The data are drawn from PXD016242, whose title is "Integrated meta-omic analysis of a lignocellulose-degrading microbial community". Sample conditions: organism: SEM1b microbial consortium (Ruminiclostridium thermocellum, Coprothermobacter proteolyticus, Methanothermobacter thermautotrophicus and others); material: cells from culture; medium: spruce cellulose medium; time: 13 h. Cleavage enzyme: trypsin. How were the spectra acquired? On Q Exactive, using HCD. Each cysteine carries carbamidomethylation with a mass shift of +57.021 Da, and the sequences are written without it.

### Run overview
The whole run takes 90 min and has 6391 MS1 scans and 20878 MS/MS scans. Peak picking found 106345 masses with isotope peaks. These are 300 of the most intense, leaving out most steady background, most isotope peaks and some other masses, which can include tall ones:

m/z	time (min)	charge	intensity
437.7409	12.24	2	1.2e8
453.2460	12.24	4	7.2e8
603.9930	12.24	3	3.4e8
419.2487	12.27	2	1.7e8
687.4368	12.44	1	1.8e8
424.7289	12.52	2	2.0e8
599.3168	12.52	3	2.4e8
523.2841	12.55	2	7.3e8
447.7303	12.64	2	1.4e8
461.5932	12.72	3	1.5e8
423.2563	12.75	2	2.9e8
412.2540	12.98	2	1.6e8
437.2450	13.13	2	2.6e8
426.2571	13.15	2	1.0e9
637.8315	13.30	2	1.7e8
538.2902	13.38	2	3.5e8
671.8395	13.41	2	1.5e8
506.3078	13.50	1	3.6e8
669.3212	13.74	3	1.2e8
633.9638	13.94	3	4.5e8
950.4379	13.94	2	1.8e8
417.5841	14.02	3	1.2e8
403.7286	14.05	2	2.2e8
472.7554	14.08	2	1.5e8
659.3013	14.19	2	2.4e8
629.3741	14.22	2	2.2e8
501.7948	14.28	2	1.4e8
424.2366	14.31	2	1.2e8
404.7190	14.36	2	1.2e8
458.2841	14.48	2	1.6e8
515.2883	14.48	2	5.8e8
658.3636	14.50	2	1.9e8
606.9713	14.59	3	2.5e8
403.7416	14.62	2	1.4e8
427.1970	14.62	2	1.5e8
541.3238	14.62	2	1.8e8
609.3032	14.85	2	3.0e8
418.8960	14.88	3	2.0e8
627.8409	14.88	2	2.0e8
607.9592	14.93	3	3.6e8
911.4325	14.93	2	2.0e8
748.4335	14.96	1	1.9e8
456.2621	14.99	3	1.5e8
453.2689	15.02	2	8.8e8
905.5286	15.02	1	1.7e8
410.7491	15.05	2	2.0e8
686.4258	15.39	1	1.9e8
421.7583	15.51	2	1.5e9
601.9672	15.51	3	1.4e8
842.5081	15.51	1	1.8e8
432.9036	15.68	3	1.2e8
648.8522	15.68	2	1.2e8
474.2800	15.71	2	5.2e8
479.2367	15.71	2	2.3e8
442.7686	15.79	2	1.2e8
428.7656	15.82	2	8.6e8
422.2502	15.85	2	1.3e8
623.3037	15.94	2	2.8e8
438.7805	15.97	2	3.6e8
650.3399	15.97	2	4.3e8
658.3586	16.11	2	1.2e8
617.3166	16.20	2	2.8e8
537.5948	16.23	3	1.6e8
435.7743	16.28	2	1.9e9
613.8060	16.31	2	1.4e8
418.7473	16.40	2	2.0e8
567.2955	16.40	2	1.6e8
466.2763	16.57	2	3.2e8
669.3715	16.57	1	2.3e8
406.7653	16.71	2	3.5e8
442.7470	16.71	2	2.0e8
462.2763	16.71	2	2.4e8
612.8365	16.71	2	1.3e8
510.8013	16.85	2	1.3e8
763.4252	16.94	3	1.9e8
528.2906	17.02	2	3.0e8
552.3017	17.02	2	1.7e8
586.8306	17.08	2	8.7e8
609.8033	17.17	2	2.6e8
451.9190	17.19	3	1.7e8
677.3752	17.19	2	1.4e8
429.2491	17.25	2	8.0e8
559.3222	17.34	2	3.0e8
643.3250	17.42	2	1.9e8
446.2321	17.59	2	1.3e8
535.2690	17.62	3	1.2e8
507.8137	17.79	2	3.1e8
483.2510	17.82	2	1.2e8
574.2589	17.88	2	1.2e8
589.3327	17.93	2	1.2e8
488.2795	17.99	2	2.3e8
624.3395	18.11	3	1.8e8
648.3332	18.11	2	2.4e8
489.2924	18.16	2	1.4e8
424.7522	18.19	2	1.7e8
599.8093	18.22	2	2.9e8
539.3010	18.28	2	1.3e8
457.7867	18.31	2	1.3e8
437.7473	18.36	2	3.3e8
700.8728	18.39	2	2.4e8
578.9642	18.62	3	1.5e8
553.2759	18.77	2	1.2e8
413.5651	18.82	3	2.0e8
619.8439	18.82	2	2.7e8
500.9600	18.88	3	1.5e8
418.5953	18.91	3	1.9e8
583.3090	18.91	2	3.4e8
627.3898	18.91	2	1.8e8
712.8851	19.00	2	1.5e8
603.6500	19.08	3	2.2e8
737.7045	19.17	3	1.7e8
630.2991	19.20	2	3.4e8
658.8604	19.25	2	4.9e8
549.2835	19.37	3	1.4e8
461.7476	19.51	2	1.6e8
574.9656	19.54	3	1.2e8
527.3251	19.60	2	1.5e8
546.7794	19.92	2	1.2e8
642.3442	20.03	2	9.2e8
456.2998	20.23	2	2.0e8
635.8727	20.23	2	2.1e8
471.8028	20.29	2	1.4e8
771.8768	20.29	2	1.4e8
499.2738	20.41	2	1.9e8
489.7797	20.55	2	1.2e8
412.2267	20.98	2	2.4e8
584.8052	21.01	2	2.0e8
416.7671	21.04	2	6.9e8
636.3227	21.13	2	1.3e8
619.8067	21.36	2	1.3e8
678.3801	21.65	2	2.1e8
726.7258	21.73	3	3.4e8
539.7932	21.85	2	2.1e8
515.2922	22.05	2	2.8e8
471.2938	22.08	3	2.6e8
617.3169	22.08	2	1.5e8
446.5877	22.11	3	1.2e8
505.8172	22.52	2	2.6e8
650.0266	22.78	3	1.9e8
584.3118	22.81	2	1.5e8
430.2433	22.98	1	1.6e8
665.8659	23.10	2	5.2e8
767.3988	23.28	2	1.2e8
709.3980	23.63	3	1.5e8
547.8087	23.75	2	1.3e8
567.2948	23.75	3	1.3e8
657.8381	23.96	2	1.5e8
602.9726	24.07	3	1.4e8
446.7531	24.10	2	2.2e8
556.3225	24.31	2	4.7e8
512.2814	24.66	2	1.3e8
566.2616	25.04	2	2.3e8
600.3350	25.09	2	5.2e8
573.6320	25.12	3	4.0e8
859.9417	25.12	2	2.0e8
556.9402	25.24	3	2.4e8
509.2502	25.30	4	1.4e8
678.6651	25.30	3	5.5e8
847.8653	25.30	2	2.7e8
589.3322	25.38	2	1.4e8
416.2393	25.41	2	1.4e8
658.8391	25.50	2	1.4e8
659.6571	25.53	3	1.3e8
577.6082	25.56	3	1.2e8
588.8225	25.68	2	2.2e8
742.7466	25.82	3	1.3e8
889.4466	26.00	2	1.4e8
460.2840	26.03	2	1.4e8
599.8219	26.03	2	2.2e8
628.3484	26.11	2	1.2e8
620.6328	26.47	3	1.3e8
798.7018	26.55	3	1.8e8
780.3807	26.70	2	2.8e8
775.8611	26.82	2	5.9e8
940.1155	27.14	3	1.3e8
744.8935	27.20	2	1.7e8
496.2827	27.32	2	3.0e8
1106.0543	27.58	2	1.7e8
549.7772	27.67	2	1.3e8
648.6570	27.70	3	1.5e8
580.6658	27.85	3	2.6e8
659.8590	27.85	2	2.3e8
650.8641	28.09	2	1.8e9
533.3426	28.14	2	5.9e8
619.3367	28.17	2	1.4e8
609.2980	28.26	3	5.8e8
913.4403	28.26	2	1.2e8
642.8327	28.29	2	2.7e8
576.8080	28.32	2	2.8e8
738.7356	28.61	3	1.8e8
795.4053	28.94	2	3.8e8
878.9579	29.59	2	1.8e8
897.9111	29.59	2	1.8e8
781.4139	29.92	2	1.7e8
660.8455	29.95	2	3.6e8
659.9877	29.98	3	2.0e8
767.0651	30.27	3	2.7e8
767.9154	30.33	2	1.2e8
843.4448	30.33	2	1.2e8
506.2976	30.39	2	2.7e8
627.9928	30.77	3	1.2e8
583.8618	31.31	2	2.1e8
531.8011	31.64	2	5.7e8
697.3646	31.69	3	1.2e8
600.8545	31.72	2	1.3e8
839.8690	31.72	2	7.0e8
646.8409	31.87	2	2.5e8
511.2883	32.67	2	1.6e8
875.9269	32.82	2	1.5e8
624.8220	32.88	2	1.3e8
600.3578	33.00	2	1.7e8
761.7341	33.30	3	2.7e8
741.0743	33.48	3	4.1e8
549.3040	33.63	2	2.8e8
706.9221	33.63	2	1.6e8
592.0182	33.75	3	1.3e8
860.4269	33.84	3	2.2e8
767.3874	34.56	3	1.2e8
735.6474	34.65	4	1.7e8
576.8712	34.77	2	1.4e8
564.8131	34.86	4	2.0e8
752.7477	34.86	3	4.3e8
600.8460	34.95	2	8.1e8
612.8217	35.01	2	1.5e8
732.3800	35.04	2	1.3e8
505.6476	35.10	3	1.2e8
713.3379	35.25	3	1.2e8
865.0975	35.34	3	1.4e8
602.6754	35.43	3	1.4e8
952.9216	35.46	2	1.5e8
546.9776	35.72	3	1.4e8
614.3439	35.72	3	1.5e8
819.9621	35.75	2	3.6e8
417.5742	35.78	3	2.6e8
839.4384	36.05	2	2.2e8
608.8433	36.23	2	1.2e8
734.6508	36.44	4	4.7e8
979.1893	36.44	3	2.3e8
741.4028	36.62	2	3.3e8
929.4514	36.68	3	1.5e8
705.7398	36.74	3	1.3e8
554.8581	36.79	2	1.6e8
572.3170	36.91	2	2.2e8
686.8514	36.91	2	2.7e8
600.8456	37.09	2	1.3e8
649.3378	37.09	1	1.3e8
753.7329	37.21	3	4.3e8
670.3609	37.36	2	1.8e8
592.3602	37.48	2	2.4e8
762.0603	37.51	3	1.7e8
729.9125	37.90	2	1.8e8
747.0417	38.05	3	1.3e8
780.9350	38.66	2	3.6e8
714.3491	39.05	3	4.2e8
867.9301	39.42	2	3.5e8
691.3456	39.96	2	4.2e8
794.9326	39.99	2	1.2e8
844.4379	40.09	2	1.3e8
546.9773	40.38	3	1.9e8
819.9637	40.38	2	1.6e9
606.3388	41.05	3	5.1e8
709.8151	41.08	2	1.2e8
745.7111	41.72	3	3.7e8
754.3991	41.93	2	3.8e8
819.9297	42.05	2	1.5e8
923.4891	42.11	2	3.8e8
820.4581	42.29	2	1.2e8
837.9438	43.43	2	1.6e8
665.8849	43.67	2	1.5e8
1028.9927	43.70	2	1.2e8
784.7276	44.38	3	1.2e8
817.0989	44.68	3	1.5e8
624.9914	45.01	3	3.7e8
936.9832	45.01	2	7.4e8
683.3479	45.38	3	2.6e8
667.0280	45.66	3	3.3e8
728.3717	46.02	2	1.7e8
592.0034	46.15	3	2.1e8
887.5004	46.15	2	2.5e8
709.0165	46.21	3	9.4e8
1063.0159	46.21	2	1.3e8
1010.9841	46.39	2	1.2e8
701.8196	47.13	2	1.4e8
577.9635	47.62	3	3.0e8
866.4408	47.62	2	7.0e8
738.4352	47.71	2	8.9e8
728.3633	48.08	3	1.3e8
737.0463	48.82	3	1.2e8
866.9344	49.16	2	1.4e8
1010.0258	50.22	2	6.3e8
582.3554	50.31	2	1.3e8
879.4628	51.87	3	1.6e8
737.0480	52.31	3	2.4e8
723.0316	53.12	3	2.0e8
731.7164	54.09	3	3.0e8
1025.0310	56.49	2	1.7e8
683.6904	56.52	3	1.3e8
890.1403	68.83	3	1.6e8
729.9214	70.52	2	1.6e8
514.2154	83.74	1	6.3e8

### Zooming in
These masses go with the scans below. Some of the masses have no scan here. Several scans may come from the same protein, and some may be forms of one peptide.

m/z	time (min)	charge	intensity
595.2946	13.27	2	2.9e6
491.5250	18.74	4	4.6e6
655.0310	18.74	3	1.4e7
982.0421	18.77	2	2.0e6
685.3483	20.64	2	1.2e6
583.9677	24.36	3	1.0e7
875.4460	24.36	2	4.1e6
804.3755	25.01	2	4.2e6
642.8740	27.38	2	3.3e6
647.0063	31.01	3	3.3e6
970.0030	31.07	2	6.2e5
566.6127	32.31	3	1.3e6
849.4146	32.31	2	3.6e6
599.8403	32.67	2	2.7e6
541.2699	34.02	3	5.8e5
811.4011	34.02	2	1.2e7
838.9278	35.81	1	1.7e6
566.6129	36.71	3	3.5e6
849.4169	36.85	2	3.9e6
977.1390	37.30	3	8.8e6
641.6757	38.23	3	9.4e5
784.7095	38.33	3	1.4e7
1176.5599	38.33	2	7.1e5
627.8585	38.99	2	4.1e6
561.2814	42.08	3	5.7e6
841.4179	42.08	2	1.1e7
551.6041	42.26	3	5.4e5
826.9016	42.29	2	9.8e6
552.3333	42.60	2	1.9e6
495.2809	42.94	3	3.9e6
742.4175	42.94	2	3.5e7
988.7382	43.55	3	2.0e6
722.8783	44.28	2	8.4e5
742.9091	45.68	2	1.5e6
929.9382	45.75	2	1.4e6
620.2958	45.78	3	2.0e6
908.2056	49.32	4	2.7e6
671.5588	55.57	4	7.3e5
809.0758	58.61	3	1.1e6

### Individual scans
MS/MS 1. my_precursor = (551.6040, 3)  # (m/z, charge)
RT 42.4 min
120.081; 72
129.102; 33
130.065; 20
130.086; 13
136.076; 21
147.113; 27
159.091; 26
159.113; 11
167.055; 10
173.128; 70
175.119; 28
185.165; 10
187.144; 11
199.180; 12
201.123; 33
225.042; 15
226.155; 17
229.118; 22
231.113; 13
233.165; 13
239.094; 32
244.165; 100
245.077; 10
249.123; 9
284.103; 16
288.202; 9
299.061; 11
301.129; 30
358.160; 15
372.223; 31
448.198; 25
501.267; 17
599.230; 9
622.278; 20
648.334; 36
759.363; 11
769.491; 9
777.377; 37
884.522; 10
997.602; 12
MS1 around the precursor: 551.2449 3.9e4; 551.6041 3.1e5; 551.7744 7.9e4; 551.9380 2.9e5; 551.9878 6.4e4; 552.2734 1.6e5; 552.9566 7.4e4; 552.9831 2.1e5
Matched peaks: y2 = 244.165; F immonium = 120.081; y7 = 777.377; y6 = 648.334; y1-H2O = 129.102; int VE-CO = 201.123; y4 = 372.223; b2 = 301.129; y1 = 147.113; W immonium = 159.091; b3 = 448.198; int VE = 229.118; y5 = 501.267; y2-H2O = 226.155; b2-NH3 = 284.103; y1-NH3 = 130.086; y7-H2O = 759.363
Matches:
1. WNFIESVEFEGAPK 99%

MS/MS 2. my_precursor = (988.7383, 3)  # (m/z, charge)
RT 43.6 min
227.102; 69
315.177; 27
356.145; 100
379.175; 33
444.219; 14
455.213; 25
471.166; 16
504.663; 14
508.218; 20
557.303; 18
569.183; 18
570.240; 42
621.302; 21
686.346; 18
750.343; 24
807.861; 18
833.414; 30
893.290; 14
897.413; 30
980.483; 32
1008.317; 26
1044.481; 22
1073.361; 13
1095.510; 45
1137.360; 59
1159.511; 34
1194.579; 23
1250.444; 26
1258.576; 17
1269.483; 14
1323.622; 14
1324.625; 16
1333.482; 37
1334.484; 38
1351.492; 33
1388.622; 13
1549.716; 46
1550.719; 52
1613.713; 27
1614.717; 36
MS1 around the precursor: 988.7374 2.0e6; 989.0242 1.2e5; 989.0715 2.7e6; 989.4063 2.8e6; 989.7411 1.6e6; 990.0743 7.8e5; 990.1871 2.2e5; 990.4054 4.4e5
Matched peaks: int PEE = 356.145; int PE = 227.102; b9 = 1137.360; y13-CH4SO iso1 = 1550.719; y13-CH4SO = 1549.716; y9-CH4SO = 1095.510; int PEEVD = 570.240; b11-H2O iso1 = 1334.484; b11-H2O = 1333.482; y13 iso1 = 1614.717; y9 = 1159.511; y3 = 379.175; b11 = 1351.492; y8-CH4SO = 980.483; y7-CH4SO = 833.414; y7 = 897.413; y13 = 1613.713; y3-CH4SO = 315.177; b10 = 1250.444; b8 = 1008.317; int PEEV = 455.213; y6 = 750.343; y10-CH4SO = 1194.579; y8 = 1044.481; y5 = 621.302; y4 = 508.218; y5-CH4SO = 557.303; b9 2+ = 569.183; y6-CH4SO = 686.346; y10 = 1258.576; y11-CH4SO iso1 = 1324.625; b4 = 471.166; y4-CH4SO = 444.219; y11-CH4SO = 1323.622; b7 = 893.290; b8 2+ = 504.663; b9-CH4SO = 1073.361
Matches:
1. M[+15.9949]GEHCFDDELTPEEVDFFELEGM[+15.9949]R 99%

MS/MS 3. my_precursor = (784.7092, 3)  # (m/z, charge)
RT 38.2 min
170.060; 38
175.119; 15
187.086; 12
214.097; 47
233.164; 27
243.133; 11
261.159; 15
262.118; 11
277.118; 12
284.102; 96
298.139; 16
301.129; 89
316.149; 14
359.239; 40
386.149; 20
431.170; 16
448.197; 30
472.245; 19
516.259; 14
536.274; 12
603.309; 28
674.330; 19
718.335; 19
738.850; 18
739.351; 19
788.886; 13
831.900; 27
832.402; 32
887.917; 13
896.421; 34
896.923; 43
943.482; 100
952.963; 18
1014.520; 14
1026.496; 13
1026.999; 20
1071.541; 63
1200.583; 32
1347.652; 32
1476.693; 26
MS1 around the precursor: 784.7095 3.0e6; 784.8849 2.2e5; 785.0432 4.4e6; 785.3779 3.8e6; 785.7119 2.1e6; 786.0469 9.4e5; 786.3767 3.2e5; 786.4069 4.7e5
Against scan 1, this peptide measures about 699.32 Da heavier. Recurring here: that scan's b2 and b3. Moved by the same mass: that scan's y2 to 943.482 (y8 here), y4 to 1071.541 (y10 here), y5 to 1200.583 (y11 here), y6 to 1347.652 (y12 here), y7 to 1476.693 (y13 here).
Matched peaks: y8 = 943.482; b2-NH3 = 284.102; b2 = 301.129; y10 = 1071.541; y16 2+ iso1 = 896.923; y3 = 359.239; y16 2+ = 896.421; y12 = 1347.652; y15 2+ iso1 = 832.402; y11 = 1200.583; b3 = 448.197; y5 = 603.309; int FI-CO = 233.164; y15 2+ = 831.900; y13 = 1476.693; y18 2+ iso1 = 1026.999; y13 2+ iso1 = 739.351; y8 2+ = 472.245; y12 2+ = 674.330; y6 = 718.335; y13 2+ = 738.850; y17 2+ = 952.963; b3-NH3 = 431.170; int ESV-H2O = 298.139; y1 = 175.119; int FI = 261.159; int ESV = 316.149; y9 = 1014.520; y18 2+ = 1026.496; y16-NH3 2+ = 887.917; y10 2+ = 536.274; int EF = 277.118; int NF = 262.118; int IE = 243.133
Matches:
1. WNFIESVEFEGAPKDEDLAR 99%

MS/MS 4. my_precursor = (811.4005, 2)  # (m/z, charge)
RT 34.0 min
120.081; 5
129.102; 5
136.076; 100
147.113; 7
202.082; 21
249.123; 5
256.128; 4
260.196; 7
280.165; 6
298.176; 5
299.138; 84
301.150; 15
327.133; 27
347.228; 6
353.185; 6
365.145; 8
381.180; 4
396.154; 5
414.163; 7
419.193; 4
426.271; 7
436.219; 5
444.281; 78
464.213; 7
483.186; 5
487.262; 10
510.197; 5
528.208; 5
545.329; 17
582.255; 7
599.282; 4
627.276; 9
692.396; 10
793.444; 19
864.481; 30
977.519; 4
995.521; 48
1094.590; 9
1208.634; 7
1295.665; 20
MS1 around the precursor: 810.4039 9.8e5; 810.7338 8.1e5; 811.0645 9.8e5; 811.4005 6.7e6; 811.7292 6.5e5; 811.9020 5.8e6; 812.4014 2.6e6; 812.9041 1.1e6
Matched peaks: Y immonium = 136.076; a2 = 299.138; y4 = 444.281; y9 = 995.521; y8 = 864.481; b2 = 327.133; int SN = 202.082; y12 = 1295.665; y7 = 793.444; y5 = 545.329; int SNV = 301.150; y6 = 692.396; y10 = 1094.590; b5 = 627.276; int YSN = 365.145; y2 = 260.196; y1 = 147.113; y4-H2O = 426.271; int YSNV = 464.213; b3 = 414.163; y11 = 1208.634; y3 = 347.228; int PSL-H2O = 280.165; y1-H2O = 129.102; F immonium = 120.081; int PSL = 298.176; b4 = 528.208; int TF = 249.123; b4-H2O = 510.197; b3-H2O = 396.154; a5 = 599.282; y9-H2O = 977.519
Matches:
1. YYSNVMATFTPSLK 99%

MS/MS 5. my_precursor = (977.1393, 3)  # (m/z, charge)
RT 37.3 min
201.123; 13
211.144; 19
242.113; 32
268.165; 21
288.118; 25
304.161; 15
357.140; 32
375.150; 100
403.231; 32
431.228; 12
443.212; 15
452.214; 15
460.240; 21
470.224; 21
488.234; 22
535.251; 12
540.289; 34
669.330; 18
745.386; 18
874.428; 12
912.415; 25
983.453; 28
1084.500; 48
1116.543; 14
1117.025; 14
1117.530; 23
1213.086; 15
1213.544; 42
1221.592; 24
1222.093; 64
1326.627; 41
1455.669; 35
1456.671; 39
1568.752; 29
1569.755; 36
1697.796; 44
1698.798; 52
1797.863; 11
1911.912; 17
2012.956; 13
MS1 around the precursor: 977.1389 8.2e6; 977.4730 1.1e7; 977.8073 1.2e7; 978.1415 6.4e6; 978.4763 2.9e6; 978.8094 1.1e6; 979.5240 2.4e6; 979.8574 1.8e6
Matched peaks: none
Matches: unassigned

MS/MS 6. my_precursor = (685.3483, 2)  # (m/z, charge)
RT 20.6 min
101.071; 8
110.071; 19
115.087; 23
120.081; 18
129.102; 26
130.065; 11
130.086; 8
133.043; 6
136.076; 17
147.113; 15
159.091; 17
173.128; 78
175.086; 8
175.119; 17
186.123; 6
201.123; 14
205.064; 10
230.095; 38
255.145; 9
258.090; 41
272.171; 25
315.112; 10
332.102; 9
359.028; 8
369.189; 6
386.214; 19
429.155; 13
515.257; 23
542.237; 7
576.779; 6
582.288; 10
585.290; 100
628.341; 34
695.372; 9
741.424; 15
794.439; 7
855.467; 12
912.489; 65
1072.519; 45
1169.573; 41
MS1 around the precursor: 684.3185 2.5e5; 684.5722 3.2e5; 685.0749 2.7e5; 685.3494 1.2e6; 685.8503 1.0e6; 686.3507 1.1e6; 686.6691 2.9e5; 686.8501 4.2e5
Matched peaks: y10 2+ = 585.290; a2 = 173.128; y8 = 912.489; y9 = 1072.519; int PC = 258.090; y10 = 1169.573; int PC-CO = 230.095; y5 = 628.341; y2 = 272.171; y4 = 515.257; y3 = 386.214; y1 = 175.119; y6 = 741.424; b2 = 201.123; int PCGN = 429.155; y7 = 855.467; int PCG = 315.112; y2-NH3 = 255.145; int CGN = 332.102; int PCGNL = 542.237; y10-NH3 2+ = 576.779; y3-NH3 = 369.189; C(cam) immonium = 133.043
Matches:
1. SLPCGNLLENPR 99%

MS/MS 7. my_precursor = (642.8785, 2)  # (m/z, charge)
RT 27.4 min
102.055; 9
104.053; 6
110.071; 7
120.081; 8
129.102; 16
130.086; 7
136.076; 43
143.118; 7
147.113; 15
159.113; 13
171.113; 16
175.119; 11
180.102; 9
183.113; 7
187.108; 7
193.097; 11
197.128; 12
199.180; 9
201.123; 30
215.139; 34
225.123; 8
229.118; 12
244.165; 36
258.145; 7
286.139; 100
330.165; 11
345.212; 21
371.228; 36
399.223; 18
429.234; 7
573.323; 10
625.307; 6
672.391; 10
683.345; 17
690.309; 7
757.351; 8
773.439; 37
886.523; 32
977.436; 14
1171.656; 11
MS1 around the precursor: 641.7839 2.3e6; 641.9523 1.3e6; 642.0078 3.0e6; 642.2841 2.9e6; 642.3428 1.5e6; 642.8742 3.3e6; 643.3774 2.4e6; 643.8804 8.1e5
Matched peaks: b3 = 286.139; y3-H2O = 371.228; a2 = 201.123; b4 = 399.223; y1-H2O = 129.102; y1 = 147.113; b2 = 229.118; y10 = 1171.656; E immonium = 102.055; a3 = 258.145; y1-NH3 = 130.086
Matches:
1. LDGIERLVEIK 60%

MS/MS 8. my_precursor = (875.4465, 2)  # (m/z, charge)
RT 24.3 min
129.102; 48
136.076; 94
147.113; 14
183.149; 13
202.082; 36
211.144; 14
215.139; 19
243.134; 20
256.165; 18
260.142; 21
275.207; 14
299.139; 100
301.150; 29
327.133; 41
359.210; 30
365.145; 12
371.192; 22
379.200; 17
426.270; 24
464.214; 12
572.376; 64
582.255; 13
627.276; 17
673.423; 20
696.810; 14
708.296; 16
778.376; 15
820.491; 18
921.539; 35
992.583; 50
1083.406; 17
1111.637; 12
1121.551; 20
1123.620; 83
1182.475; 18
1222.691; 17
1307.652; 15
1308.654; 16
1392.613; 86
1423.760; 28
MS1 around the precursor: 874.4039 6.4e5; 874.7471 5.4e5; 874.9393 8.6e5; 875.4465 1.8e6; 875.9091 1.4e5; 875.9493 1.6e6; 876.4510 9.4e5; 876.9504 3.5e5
Relative to scan 4, the neutral mass is about 128.09 Da heavier. The peaks in common include scan 4's b2, b5 and y1. Moved by the same mass: that scan's y4 to 572.376 (y5 here), y5 to 673.423 (y6 here), y6 to 820.491 (y7 here), y7 to 921.539 (y8 here), y8 to 992.583 (y9 here).
Matched peaks: a2 = 299.139; Y immonium = 136.076; y10 = 1123.620; y5 = 572.376; y9 = 992.583; y1-H2O = 129.102; b2 = 327.133; int SN = 202.082; y8 = 921.539; int SNV = 301.150; y13 = 1423.760; int PSLK = 426.270; y6 = 673.423; y7 = 820.491; b5 = 627.276; y11 = 1222.691; y1 = 147.113; y2 = 275.207; int YSN = 365.145; int YSNV = 464.214
Matches:
1. YYSNVMATFTPSLKK 99%

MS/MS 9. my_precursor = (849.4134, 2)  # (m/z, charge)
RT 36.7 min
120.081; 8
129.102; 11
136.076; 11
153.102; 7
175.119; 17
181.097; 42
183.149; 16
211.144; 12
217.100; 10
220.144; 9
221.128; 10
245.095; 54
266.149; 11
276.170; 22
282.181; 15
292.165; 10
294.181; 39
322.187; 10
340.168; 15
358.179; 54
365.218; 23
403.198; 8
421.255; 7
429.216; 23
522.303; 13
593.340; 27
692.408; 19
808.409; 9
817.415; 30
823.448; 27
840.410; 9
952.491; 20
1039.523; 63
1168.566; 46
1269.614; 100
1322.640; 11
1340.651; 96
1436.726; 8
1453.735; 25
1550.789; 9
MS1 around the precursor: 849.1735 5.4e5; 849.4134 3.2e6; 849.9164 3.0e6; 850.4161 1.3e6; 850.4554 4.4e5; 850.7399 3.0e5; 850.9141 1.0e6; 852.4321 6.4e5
Matched peaks: y11 = 1269.614; y12 = 1340.651; y9 = 1039.523; b2 = 245.095; b3 = 358.179; y10 = 1168.566; b2-CH4SO = 181.097; b3-CH4SO = 294.181; precursor-CH4SO 2+ = 817.415; y7 = 823.448; y5 = 593.340; y13 = 1453.735; b4-CH4SO = 365.218; b4 = 429.216; y8 = 952.491; y6 = 692.408; y1 = 175.119; int PL-CO = 183.149; int PLA = 282.181; b3-H2O = 340.168; y4 = 522.303; int PL = 211.144; y12-H2O = 1322.640; y2 = 322.187; a2 = 217.100; y14 = 1550.789; precursor-H2O 2+ = 840.410; int MVAT = 403.198; F immonium = 120.081; y3 = 421.255
Matches:
1. M[+15.9949]PLATESEMVATVFR 99%

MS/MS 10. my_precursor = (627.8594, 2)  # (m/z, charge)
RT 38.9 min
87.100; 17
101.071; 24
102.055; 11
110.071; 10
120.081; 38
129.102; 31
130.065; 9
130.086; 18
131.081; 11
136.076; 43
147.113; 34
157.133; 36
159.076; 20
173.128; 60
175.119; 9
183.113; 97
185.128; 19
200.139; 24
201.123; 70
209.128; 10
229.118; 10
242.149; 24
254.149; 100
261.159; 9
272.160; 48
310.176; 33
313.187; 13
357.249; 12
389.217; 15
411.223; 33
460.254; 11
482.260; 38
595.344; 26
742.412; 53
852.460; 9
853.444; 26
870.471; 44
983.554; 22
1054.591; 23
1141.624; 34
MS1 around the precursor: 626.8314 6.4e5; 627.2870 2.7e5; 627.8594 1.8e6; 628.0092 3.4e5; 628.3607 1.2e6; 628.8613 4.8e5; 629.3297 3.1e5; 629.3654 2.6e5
Matched peaks: b3-H2O = 254.149; b2-H2O = 183.113; b2 = 201.123; a2 = 173.128; y6 = 742.412; b3 = 272.160; y7 = 870.471; Y immonium = 136.076; y4 = 482.260; F immonium = 120.081; int AL-CO = 157.133; y1 = 147.113; y10 = 1141.624; y3 = 411.223; y2 = 310.176; y1-H2O = 129.102; y5 = 595.344; y7-NH3 = 853.444; Q immonium = 101.071; int LQ = 242.149; y9 = 1054.591; y8 = 983.554; int SA = 159.076; int AL = 185.128; y1-NH3 = 130.086; int LQF = 389.217; int ALQ = 313.187; int SA-CO = 131.081; int ALQF = 460.254; int FL = 261.159; y7-H2O = 852.460
Matches:
1. ISALQFLATYK 99%

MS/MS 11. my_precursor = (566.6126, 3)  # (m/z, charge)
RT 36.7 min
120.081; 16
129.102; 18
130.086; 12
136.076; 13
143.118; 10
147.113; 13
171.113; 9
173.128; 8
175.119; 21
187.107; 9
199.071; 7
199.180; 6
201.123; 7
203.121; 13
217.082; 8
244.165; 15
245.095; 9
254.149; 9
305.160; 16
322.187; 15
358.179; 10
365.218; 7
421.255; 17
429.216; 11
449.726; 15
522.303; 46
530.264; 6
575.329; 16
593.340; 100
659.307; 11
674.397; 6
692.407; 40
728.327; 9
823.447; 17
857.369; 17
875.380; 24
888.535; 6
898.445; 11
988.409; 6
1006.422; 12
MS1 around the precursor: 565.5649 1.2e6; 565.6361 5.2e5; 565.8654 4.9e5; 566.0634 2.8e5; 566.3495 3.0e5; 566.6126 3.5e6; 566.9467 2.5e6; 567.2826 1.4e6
The same neutral mass as scan 9, at another charge and at about the same time. Recurring here: that scan's b4, y1, y2, y3, y4, y5, y6 and y7.
Matched peaks: y5 = 593.340; y4 = 522.303; y6 = 692.407; b8 = 875.380; y1 = 175.119; y3 = 421.255; b8-H2O = 857.369; y7 = 823.447; y2-NH3 = 305.160; F immonium = 120.081; y5-H2O = 575.329; y2 = 322.187; b9 = 1006.422; b6 = 659.307; b4 = 429.216; b3 = 358.179; int VA-CO = 143.118; b7-H2O = 728.327; b2 = 245.095; int VA = 171.113; int TV-CO = 173.128; int ES = 217.082; b4-CH4SO = 365.218; int TV = 201.123; int ES-H2O = 199.071; b9-H2O = 988.409; b5 = 530.264; y6-H2O = 674.397
Matches:
1. M[+15.9949]PLATESEMVATVFR 99%

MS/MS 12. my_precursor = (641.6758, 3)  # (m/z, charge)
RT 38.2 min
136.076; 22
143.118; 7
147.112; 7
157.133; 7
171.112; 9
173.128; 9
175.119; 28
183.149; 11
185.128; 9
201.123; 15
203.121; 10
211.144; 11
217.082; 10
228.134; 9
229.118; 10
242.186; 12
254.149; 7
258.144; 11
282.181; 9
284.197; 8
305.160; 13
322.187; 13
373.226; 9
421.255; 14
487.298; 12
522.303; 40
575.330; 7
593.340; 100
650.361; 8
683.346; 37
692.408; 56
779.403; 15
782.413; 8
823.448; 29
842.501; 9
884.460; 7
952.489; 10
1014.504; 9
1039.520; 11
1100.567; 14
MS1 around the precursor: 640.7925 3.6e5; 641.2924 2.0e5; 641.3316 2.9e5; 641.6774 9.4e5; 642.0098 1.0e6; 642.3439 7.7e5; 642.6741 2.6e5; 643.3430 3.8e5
Relative to scan 11, this peptide measures about 225.19 Da heavier. Shared peaks include scan 11's y1, y2, y3, y4, y5, y6 and y7. Moved by the same mass: that scan's b8 to 1100.567 (b10 here).
Matched peaks: y5 = 593.340; y6 = 692.408; y4 = 522.303; y7 = 823.448; y1 = 175.119; int TV = 201.123; y3 = 421.255; b10 = 1100.567; y2-NH3 = 305.160; y2 = 322.187; b2 = 242.186; y9 = 1039.520; int PL-CO = 183.149; int PL = 211.144; int ES = 217.082; y8 = 952.489; int PLA = 282.181; int VA = 171.112; int LA = 185.128; b3 = 373.226; int TV-CO = 173.128; y5-H2O = 575.330; int LA-CO = 157.133; int VA-CO = 143.118
Matches:
1. LKMPLATESEMVATVFR 99%

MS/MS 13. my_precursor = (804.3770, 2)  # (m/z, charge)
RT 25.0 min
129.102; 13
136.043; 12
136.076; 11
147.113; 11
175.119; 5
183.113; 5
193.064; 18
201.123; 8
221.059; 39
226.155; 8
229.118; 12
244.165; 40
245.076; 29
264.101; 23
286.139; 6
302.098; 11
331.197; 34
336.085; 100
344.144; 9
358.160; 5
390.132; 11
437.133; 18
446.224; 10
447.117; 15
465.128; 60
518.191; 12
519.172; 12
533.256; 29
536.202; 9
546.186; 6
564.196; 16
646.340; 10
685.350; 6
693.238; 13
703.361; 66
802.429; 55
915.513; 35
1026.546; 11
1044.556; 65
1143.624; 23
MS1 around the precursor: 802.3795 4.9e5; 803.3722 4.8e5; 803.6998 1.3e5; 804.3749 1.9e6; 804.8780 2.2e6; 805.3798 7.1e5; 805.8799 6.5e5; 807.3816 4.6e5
Matched peaks: none
Matches: no confident match

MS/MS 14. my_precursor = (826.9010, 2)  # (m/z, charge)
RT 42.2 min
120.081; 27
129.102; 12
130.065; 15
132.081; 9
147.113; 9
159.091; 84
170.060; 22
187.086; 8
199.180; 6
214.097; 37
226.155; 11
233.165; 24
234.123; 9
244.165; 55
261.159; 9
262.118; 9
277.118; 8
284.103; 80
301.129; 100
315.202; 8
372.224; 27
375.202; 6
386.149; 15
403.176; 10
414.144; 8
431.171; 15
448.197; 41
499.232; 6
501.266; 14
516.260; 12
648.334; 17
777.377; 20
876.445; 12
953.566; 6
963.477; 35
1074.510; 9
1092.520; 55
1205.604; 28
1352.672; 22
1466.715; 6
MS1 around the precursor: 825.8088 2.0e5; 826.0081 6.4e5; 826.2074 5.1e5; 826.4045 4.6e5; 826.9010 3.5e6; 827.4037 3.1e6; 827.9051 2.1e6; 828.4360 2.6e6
Same neutral mass as scan 1, at another charge and at about the same time. The peaks in common include scan 1's b2, b3, y1, y2, y4, y5, y6 and y7.
Matched peaks: b2 = 301.129; W immonium = 159.091; b2-NH3 = 284.103; y10 = 1092.520; y2 = 244.165; b3 = 448.197; y9 = 963.477; y11 = 1205.604; y4 = 372.224; F immonium = 120.081; int FI-CO = 233.165; y12 = 1352.672; y7 = 777.377; y6 = 648.334; b3-NH3 = 431.171; y5 = 501.266; y1-H2O = 129.102; y8 = 876.445; y2-H2O = 226.155; y10-H2O = 1074.510; int NF-CO = 234.123; int FI = 261.159; int NF = 262.118; y1 = 147.113; y3 = 315.202; int EF = 277.118; int NFI = 375.202; y13 = 1466.715
Matches:
1. WNFIESVEFEGAPK 99%

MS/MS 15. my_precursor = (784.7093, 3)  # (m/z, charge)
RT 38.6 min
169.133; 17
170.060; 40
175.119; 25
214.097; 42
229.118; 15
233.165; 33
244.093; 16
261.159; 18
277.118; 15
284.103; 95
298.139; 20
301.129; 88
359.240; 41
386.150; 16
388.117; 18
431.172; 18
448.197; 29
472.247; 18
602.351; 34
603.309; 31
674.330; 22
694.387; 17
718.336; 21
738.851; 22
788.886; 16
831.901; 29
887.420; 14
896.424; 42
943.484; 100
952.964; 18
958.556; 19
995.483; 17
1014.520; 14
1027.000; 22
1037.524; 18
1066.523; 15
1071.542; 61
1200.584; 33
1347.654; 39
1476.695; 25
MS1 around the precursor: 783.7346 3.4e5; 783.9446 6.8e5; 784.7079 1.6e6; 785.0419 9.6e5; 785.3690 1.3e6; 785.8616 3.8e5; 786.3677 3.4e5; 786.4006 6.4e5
The same precursor as scan 3 and at about the same time. Shared peaks include that scan's y11, y12, y12 2+, y13, y13 2+, y15 2+, y16 2+ and y17 2+.
Matched peaks: y8 = 943.484; b2-NH3 = 284.103; b2 = 301.129; y10 = 1071.542; y16 2+ = 896.424; y3 = 359.240; y12 = 1347.654; int FI-CO = 233.165; y11 = 1200.584; y5 = 603.309; y15 2+ = 831.901; b3 = 448.197; y13 = 1476.695; y1 = 175.119; y13 2+ = 738.851; y12 2+ = 674.330; y6 = 718.336; int FI = 261.159; y17 2+ = 952.964; b3-NH3 = 431.172; y8 2+ = 472.247; int VE = 229.118; int EF = 277.118; y9 = 1014.520; y16-H2O 2+ = 887.420
Matches:
1. WNFIESVEFEGAPKDEDLAR 99%

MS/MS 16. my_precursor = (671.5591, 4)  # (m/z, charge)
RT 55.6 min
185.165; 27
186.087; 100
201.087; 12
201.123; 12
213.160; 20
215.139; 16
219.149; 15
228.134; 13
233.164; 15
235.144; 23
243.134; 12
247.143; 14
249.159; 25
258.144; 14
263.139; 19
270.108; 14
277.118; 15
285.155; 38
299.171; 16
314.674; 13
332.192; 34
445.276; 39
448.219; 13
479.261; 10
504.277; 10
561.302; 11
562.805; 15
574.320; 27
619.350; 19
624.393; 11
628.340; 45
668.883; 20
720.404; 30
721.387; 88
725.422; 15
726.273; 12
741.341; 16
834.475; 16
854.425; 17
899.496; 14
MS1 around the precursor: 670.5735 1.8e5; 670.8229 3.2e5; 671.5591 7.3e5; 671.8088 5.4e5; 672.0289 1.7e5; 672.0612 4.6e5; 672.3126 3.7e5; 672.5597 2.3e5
Matched peaks: none
Matches: none found

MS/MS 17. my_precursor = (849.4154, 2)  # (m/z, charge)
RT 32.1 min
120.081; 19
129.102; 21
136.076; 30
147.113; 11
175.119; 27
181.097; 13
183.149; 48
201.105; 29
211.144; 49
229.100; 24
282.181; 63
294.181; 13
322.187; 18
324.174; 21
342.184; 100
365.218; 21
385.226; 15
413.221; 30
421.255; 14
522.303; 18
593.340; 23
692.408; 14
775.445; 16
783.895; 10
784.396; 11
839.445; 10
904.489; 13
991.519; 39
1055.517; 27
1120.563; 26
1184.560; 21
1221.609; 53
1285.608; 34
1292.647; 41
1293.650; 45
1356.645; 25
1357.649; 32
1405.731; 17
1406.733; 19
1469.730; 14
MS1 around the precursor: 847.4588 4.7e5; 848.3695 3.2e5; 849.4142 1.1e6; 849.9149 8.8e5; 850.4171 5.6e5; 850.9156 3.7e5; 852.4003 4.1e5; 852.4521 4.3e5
Same neutral mass as scan 11, at another charge, but 5 min earlier. A modification may sit on another residue here, which would move the fragments between the two sites. Shared peaks include scan 11's y1, y2, y3, y4, y5 and y6.
Matched peaks: b3 = 342.184; int PLA = 282.181; y11-CH4SO = 1221.609; int PL = 211.144; int PL-CO = 183.149; y12-CH4SO iso1 = 1293.650; y12-CH4SO = 1292.647; y9-CH4SO = 991.519; y11 = 1285.608; y12 iso1 = 1357.649; b4 = 413.221; a2 = 201.105; y9 = 1055.517; y1 = 175.119; y10-CH4SO = 1120.563; y12 = 1356.645; b2 = 229.100; y5 = 593.340; y10 = 1184.560; b3-H2O = 324.174; y13-CH4SO iso1 = 1406.733; F immonium = 120.081; y2 = 322.187; y4 = 522.303; y13-CH4SO = 1405.731; y7-CH4SO = 775.445; a4 = 385.226; y13 = 1469.730; y6 = 692.408; y3 = 421.255; y8-CH4SO = 904.489; y14 2+ iso1 = 784.396; y14 2+ = 783.895; y7 = 839.445
Matches:
1. MPLATESEM[+15.9949]VATVFR 99%

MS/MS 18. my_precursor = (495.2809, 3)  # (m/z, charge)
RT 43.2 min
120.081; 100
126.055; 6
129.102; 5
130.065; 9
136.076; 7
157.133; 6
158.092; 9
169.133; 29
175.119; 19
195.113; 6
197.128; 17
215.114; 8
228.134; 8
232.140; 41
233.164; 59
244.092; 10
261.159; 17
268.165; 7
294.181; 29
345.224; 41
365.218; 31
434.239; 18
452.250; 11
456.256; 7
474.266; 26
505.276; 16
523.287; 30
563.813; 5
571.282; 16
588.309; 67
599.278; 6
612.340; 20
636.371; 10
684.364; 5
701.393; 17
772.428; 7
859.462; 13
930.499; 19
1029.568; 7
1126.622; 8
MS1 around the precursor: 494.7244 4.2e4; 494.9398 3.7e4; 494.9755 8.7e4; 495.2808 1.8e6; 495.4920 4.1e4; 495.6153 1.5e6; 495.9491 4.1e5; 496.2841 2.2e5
Matched peaks: F immonium = 120.081; y5 = 588.309; a2 = 233.164; y2 = 232.140; y3 = 345.224; int PPVA = 365.218; int PPVASA = 523.287; int PPV = 294.181; int PV-CO = 169.133; y4 = 474.266; y12 2+ = 612.340; y1 = 175.119; y9 = 930.499; int PV = 197.128; y6 = 701.393; b2 = 261.159; y5-NH3 = 571.282; y8 = 859.462; int PPVAS = 452.250; int NE = 244.092; y1-NH3 = 158.092; y2-NH3 = 215.114; y11 = 1126.622; int LN = 228.134; y7 = 772.428; int PVA = 268.165; y10 = 1029.568; y4-H2O = 456.256; int PP = 195.113; y11 2+ = 563.813; y6-NH3 = 684.364
Matches:
1. LFPPVASALNELGR 99%

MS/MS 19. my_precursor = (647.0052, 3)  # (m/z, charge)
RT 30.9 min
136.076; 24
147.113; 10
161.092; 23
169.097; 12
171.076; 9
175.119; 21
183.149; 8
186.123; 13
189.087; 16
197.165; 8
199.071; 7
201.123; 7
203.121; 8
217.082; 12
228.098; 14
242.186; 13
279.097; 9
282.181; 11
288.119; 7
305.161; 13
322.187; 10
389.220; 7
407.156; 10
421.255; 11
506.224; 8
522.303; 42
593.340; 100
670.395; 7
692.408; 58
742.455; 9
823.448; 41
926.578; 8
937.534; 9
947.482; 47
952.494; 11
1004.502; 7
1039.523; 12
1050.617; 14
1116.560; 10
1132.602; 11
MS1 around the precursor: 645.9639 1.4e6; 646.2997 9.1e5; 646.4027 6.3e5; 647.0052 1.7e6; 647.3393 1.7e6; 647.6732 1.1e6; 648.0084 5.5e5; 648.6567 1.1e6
Relative to scan 12, the neutral mass is about 15.99 Da heavier. Recurring here: scan 12's y2, y3, y4, y5, y6, y7, y8 and y9. Moved by the same mass: scan 12's b3 to 389.220, b10 to 1116.560.
Matched peaks: y5 = 593.340; y6 = 692.408; y4 = 522.303; y7 = 823.448; y1 = 175.119; int ES-CO = 189.087; y2-NH3 = 305.161; b2 = 242.186; y9 = 1039.523; int ES = 217.082; y3 = 421.255; int PLA = 282.181; y8 = 952.494; b10 = 1116.560; y2 = 322.187; b3 = 389.220; b6 = 670.395; int TV = 201.123; int ES-H2O = 199.071
Matches:
1. LKM[+15.9949]PLATESEMVATVFR 99%

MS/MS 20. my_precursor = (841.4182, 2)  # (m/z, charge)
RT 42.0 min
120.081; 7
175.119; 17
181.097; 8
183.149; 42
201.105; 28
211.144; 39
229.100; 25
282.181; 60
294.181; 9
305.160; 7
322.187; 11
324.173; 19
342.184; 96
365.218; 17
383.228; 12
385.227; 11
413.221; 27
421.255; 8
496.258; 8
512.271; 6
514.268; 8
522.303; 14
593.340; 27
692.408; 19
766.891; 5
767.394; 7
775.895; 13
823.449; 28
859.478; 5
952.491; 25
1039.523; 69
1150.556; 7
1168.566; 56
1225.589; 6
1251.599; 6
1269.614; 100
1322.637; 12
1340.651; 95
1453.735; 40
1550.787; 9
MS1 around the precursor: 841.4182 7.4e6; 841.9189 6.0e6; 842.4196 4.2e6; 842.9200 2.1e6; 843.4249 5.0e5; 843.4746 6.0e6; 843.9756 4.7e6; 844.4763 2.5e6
Relative to scan 9, the neutral mass is about 15.99 Da lighter. Recurring here: scan 9's y7, y8, y9, y10, y11, y12, y13 and y14. Shifted by that mass: that scan's b2 to 229.100, b3 to 342.184, b4 to 413.221.
Matched peaks: y11 = 1269.614; b3 = 342.184; y12 = 1340.651; y9 = 1039.523; int PLA = 282.181; y10 = 1168.566; int PL-CO = 183.149; y13 = 1453.735; int PL = 211.144; y7 = 823.449; a2 = 201.105; y5 = 593.340; b4 = 413.221; b2 = 229.100; y8 = 952.491; y6 = 692.408; b3-H2O = 324.173; y1 = 175.119; y4 = 522.303; y14 2+ = 775.895; int PLAT = 383.228; y12-H2O = 1322.637; a4 = 385.227; y2 = 322.187; y14 = 1550.787; b5-H2O = 496.258; b5 = 514.268; y3 = 421.255; y10-H2O = 1150.556; F immonium = 120.081; y2-NH3 = 305.160; y14-H2O 2+ iso1 = 767.394; y11-H2O = 1251.599; int PLATE = 512.271; y14-H2O 2+ = 766.891
Matches:
1. MPLATESEMVATVFR 99%

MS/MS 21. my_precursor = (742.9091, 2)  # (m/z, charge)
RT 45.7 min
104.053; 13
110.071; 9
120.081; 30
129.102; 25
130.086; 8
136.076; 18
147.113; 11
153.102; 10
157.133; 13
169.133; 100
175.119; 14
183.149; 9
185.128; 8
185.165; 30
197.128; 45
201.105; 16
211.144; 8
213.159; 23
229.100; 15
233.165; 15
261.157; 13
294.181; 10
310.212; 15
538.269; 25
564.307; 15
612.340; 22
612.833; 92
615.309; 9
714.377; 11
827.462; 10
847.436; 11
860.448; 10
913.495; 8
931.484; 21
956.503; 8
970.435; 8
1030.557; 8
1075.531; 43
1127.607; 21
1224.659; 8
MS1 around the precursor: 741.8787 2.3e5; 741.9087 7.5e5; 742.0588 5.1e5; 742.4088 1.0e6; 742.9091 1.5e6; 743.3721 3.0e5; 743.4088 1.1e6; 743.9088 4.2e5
Against scan 18, this peptide measures about 0.98 Da heavier. Recurring here: that scan's b2 and y1. Moved by the same mass, divided by the ion's charge: scan 18's y8 to 860.448, y9 to 931.484, y10 to 1030.557, y11 to 1127.607, y11 2+ to 564.307.
Matched peaks: y12 2+ = 612.833; F immonium = 120.081; y11 = 1127.607; y9 = 931.484; y11 2+ = 564.307; a2 = 233.165; y1 = 175.119; b2 = 261.157; y8 = 860.448; int PPV = 294.181; y12 = 1224.659; y10 = 1030.557
Matches:
1. LFPPVASALN[+0.9840]ELGR 80%

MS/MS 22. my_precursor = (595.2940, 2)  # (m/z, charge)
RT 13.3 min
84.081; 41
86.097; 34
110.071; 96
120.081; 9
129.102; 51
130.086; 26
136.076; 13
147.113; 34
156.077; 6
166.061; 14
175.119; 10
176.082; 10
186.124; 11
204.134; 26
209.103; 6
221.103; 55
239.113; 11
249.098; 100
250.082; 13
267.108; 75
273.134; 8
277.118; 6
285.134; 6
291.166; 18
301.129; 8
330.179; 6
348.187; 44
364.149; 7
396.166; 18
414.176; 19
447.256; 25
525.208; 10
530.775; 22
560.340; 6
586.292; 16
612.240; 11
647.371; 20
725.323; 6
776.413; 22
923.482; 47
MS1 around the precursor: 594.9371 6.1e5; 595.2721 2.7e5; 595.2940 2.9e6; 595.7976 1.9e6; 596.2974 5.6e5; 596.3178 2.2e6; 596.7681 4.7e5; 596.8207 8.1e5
Matched peaks: b2-H2O = 249.098; H immonium = 110.071; b2 = 267.108; y1-H2O = 129.102; y9 = 923.482; y4 = 348.187; K-NH3 immonium = 84.081; L/I immonium = 86.097; y1 = 147.113; y2 = 204.134; y1-NH3 = 130.086; y5 = 447.256; y8 = 776.413; y10 2+ = 530.775; y7 = 647.371; b3 = 414.176; b3-H2O = 396.166; y3 = 291.166; precursor-H2O 2+ = 586.292; a2 = 239.113; y2-H2O = 186.124; b5-H2O = 612.240; b4-H2O = 525.208; F immonium = 120.081; int FES = 364.149; b6-H2O = 725.323; y6 = 560.340; int FE = 277.118; y4-H2O = 330.179; int HF = 285.134
Matches:
1. EHFESIVGSGK 99%

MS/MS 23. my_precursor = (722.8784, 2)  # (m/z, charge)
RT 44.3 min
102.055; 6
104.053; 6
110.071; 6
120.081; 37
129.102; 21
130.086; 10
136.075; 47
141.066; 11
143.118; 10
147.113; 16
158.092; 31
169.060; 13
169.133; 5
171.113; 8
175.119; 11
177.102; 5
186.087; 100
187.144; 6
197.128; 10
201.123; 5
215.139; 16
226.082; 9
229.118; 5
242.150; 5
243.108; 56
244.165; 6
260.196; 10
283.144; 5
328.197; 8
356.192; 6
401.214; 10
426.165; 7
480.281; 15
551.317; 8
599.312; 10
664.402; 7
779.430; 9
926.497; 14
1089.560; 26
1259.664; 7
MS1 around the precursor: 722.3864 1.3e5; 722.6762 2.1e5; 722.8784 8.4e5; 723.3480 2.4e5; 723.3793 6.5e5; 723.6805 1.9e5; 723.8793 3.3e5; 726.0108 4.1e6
Matched peaks: b2 = 186.087; b3 = 243.108; Y immonium = 136.075; F immonium = 120.081; a2 = 158.092; y9 = 1089.560; y1-H2O = 129.102; y1 = 147.113; y4 = 480.281; y8 = 926.497; b2-NH3 = 169.060; int GI-CO = 143.118; y2 = 260.196; y1-NH3 = 130.086; y7 = 779.430; b3-NH3 = 226.082; int GI = 171.113; y5 = 551.317; a4 = 328.197; y6 = 664.402; int YFD = 426.165; y11 = 1259.664; b4 = 356.192; int DL-CO = 201.123; int AGI = 242.150; int DL = 229.118
Matches:
1. NAGIYFDLAGYIK 99%

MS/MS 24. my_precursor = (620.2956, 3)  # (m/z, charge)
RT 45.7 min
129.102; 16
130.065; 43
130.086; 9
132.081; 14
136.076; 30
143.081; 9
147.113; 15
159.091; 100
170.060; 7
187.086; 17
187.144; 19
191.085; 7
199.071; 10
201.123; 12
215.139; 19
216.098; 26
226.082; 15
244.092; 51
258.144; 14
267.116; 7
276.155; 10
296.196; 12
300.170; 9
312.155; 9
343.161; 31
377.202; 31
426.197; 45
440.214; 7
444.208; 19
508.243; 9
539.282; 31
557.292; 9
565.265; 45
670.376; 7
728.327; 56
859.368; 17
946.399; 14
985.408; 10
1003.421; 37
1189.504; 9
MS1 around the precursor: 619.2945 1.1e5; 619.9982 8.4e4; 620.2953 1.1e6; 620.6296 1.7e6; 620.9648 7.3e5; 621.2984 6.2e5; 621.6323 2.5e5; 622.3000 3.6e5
Matched peaks: W immonium = 159.091; y6 = 728.327; b2 = 244.092; b4-H2O = 426.197; y5 = 565.265; y9 = 1003.421; b5-H2O = 539.282; y3 = 377.202; b3 = 343.161; Y immonium = 136.076; a2 = 216.098; b4 = 444.208; int TI-CO = 187.144; int TI = 215.139; y7 = 859.368; y1-H2O = 129.102; b2-H2O = 226.082; y1 = 147.113; y2-H2O = 258.144; y8 = 946.399; int VT = 201.123; y2 = 276.155; y9-H2O = 985.408; y4 = 508.243; y10 = 1189.504; y1-NH3 = 130.086; b5 = 557.292; int LW = 300.170; b6 = 670.376
Matches:
1. NEVTILWGSMYGMTEK 99%

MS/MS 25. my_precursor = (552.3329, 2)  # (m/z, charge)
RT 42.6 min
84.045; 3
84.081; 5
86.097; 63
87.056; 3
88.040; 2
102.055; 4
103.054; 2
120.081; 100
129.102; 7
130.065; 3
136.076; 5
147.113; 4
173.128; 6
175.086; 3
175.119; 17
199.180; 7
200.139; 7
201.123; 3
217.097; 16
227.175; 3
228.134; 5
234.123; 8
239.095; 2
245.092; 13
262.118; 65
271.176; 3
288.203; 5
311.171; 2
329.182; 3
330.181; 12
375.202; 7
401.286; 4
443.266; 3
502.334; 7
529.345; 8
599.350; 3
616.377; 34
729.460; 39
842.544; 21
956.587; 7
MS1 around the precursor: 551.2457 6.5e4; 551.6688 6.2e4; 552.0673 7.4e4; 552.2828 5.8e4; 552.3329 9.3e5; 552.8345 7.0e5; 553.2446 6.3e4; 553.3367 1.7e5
Matched peaks: F immonium = 120.081; b2 = 262.118; L/I immonium = 86.097; y6 = 729.460; y5 = 616.377; y7 = 842.544; y1 = 175.119; b2-NH3 = 245.092; a2 = 234.123; int NI-CO = 200.139; b3 = 375.202; y4 = 502.334; int IL-CO = 199.180; y8 = 956.587; int NI = 228.134; y2 = 288.203; y3 = 401.286; y5-NH3 = 599.350; y2-NH3 = 271.176; int LNT = 329.182; N immonium = 87.056; int IL = 227.175; int LNT-H2O = 311.171
Matches:
1. FNILNTILR 99%

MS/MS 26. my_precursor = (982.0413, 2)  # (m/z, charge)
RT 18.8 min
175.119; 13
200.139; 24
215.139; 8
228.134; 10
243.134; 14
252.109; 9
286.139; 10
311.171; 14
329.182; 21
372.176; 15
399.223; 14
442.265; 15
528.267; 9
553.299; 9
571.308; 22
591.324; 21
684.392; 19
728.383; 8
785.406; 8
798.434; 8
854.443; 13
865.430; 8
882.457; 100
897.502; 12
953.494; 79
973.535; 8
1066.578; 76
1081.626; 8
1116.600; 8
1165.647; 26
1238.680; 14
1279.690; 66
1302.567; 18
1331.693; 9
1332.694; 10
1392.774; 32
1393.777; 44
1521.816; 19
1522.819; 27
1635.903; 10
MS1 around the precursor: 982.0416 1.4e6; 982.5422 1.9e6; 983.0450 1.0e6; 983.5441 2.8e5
Matched peaks: y8 = 882.457; y9 = 953.494; y10 = 1066.578; y12 = 1279.690; y13 iso1 = 1393.777; y13 = 1392.774; y14 iso1 = 1522.819; y11 = 1165.647; b2 = 200.139; b5 = 571.308; y5 = 591.324; b3 = 329.182; b6 = 684.392; y14 = 1521.816; b4 = 442.265; int ELE = 372.176; b3-H2O = 311.171; int EL = 243.134; y1 = 175.119; b8 = 897.502; int IN = 228.134; int GHG = 252.109; b5-H2O = 553.299; int EL-CO = 215.139; y6 = 728.383; b10 = 1081.626; b7 = 798.434; precursor-NH3 2+ = 973.535; y7 = 785.406; y8-NH3 = 865.430
Matches:
1. AKELEINVIAPGHGPVYR 99%

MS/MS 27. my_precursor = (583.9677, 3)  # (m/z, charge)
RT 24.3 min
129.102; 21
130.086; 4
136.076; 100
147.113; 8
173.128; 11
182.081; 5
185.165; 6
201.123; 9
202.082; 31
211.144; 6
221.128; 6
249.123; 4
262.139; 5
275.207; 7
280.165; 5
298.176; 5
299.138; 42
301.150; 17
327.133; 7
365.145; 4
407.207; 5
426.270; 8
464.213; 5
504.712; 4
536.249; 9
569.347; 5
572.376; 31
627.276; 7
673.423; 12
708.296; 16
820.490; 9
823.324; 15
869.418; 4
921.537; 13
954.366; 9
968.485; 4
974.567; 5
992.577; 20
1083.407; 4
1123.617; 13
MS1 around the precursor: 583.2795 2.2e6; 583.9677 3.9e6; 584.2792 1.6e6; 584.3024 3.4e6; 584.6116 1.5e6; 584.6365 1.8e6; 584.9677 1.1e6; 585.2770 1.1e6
The same neutral mass as scan 8, at another charge and at about the same time. Recurring here: that scan's y1, y2, y5, y6, y7, y8, y9 and y10.
Matched peaks: Y immonium = 136.076; a2 = 299.138; int SN = 202.082; y5 = 572.376; y1-H2O = 129.102; y9 = 992.577; int SNV = 301.150; y10 = 1123.617; y8 = 921.537; y6 = 673.423; int SL-CO = 173.128; int SL = 201.123; y7 = 820.490; int PSLK = 426.270; y1 = 147.113; y2 = 275.207; b5 = 627.276; b2 = 327.133; int TF-CO = 221.128; int PSL = 298.176; int YSNV = 464.213; int PSL-H2O = 280.165; y9-H2O = 974.567; y1-NH3 = 130.086; int YSN = 365.145; int TF = 249.123
Matches:
1. YYSNVMATFTPSLKK 99%
Looks chimeric with: MKVPLVEMDGDEMTR/3 at m/z 584.28, with y3 = 407.207; y4 = 536.249; b5 = 569.347; y6 = 708.296; y7 = 823.324; y8 = 954.366; y9 = 1083.407

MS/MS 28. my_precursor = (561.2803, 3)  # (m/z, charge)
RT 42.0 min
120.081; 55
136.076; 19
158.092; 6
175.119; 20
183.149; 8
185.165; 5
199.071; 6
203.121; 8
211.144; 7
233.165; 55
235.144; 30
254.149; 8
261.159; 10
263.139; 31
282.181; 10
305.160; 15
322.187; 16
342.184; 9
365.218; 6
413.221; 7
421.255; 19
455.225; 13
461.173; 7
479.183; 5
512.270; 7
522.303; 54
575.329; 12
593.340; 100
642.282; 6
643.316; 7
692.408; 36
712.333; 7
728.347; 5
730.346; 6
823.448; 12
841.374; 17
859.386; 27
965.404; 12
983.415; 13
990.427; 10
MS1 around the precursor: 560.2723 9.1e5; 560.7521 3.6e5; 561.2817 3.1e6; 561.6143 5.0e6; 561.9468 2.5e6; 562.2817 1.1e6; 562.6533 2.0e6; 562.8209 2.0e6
The same neutral mass as scan 20, at another charge and at about the same time. Shared peaks include that scan's b4, y1, y2, y3, y4, y5, y6 and y7.
Matched peaks: y5 = 593.340; F immonium = 120.081; y4 = 522.303; y6 = 692.408; b8 = 859.386; y1 = 175.119; y3 = 421.255; b8-H2O = 841.374; y2 = 322.187; y2-NH3 = 305.160; y5-H2O = 575.329; y7 = 823.448; int PLA = 282.181; b9 = 990.427; b3 = 342.184; int PL-CO = 183.149; b7-H2O = 712.333; b4 = 413.221; int PL = 211.144; int PLATE = 512.270; b6 = 643.316; y1-NH3 = 158.092; b7 = 730.346
Matches:
1. MPLATESEMVATVFR 98%

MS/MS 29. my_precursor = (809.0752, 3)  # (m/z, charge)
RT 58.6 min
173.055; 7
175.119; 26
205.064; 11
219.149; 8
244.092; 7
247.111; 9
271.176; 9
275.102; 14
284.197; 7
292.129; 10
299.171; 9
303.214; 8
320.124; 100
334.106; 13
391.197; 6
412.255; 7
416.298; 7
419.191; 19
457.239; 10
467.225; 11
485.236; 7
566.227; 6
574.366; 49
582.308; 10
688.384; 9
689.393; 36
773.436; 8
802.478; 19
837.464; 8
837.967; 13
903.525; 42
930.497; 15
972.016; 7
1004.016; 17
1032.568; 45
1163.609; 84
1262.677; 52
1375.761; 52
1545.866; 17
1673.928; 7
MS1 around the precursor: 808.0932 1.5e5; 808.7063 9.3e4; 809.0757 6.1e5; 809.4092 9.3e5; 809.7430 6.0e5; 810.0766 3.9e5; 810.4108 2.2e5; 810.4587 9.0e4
Matched peaks: none
Matches: no peptide assigned

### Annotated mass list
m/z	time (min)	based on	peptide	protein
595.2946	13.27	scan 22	EHFESIVGSGK	Uncharacterized protein (A3DIJ7)
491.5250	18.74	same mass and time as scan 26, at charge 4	AKELEINVIAPGHGPVYR	Beta-lactamase domain protein (A3DFI5)
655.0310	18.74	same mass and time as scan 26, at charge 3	AKELEINVIAPGHGPVYR	Beta-lactamase domain protein (A3DFI5)
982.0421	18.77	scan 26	AKELEINVIAPGHGPVYR	Beta-lactamase domain protein (A3DFI5)
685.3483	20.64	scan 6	SLPCGNLLENPR	Uncharacterized protein (A3DIJ7)
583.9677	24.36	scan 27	YYSNVMATFTPSLKK	Beta-lactamase domain protein (A3DFI5)
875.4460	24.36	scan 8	YYSNVMATFTPSLKK	Beta-lactamase domain protein (A3DFI5)
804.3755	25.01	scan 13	unlabelled	-
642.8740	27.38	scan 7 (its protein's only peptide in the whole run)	LDGIERLVEIK (uncertain)	recF, if the peptide is right (rests on one peptide)
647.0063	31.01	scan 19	LKM[+15.9949]PLATESEMVATVFR	Beta-lactamase domain protein (A3DFI5)
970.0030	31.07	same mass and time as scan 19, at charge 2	LKM[+15.9949]PLATESEMVATVFR	Beta-lactamase domain protein (A3DFI5)
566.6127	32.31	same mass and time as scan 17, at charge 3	MPLATESEM[+15.9949]VATVFR	Beta-lactamase domain protein (A3DFI5)
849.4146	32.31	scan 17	MPLATESEM[+15.9949]VATVFR	Beta-lactamase domain protein (A3DFI5)
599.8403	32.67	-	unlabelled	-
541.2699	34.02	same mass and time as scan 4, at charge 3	YYSNVMATFTPSLK	Beta-lactamase domain protein (A3DFI5)
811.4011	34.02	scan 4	YYSNVMATFTPSLK	Beta-lactamase domain protein (A3DFI5)
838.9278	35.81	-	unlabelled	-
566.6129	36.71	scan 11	M[+15.9949]PLATESEMVATVFR	Beta-lactamase domain protein (A3DFI5)
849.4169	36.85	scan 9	M[+15.9949]PLATESEMVATVFR	Beta-lactamase domain protein (A3DFI5)
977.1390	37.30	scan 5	unlabelled	-
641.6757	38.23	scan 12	LKMPLATESEMVATVFR	Beta-lactamase domain protein (A3DFI5)
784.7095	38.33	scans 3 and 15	WNFIESVEFEGAPKDEDLAR	Beta-lactamase domain protein (A3DFI5)
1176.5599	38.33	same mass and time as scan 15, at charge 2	WNFIESVEFEGAPKDEDLAR	Beta-lactamase domain protein (A3DFI5)
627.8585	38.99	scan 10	ISALQFLATYK	Uncharacterized protein (A3DIJ7)
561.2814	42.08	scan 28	MPLATESEMVATVFR	Beta-lactamase domain protein (A3DFI5)
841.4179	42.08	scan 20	MPLATESEMVATVFR	Beta-lactamase domain protein (A3DFI5)
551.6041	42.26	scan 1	WNFIESVEFEGAPK	Beta-lactamase domain protein (A3DFI5)
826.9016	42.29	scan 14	WNFIESVEFEGAPK	Beta-lactamase domain protein (A3DFI5)
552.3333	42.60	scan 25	FNILNTILR	Chlor_Arch_YYY domain-containing protein (A3DFD3)
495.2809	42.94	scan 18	LFPPVASALNELGR	Beta-lactamase domain protein (A3DFI5)
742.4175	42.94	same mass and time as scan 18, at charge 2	LFPPVASALNELGR	Beta-lactamase domain protein (A3DFI5)
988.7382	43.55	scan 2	M[+15.9949]GEHCFDDELTPEEVDFFELEGM[+15.9949]R	Beta-lactamase domain protein (A3DFI5)
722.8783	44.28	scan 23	NAGIYFDLAGYIK	Uncharacterized protein (A3DIJ7)
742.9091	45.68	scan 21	LFPPVASALN[+0.9840]ELGR (uncertain)	Beta-lactamase domain protein (A3DFI5), if the peptide is right
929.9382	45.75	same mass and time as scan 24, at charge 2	NEVTILWGSMYGMTEK	Beta-lactamase domain protein (A3DFI5)
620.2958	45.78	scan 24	NEVTILWGSMYGMTEK	Beta-lactamase domain protein (A3DFI5)
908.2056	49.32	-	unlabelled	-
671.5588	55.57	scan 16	unlabelled	-
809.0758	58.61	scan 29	unlabelled	-

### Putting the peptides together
- Scans 1, 2, 3, 4, 8, 9, 11, 12, 14, 15, 17, 18, 19, 20, 24, 26, 27 and 28: 10 peptides of Beta-lactamase domain protein (Cthe_1485, A3DFI5, Acetivibrio thermocellus). These scans cover residues 184-222, 227-244, 267-282, 301-317, 332-345 and 380-399 of its 417 residues. Scan 21 may belong here too.
- Scans 6, 10, 22 and 23: 4 peptides of Uncharacterized protein (Cthe_2576, A3DIJ7, Acetivibrio thermocellus). These scans cover residues 113-123, 144-155, 235-247 and 411-421 of its 430 residues.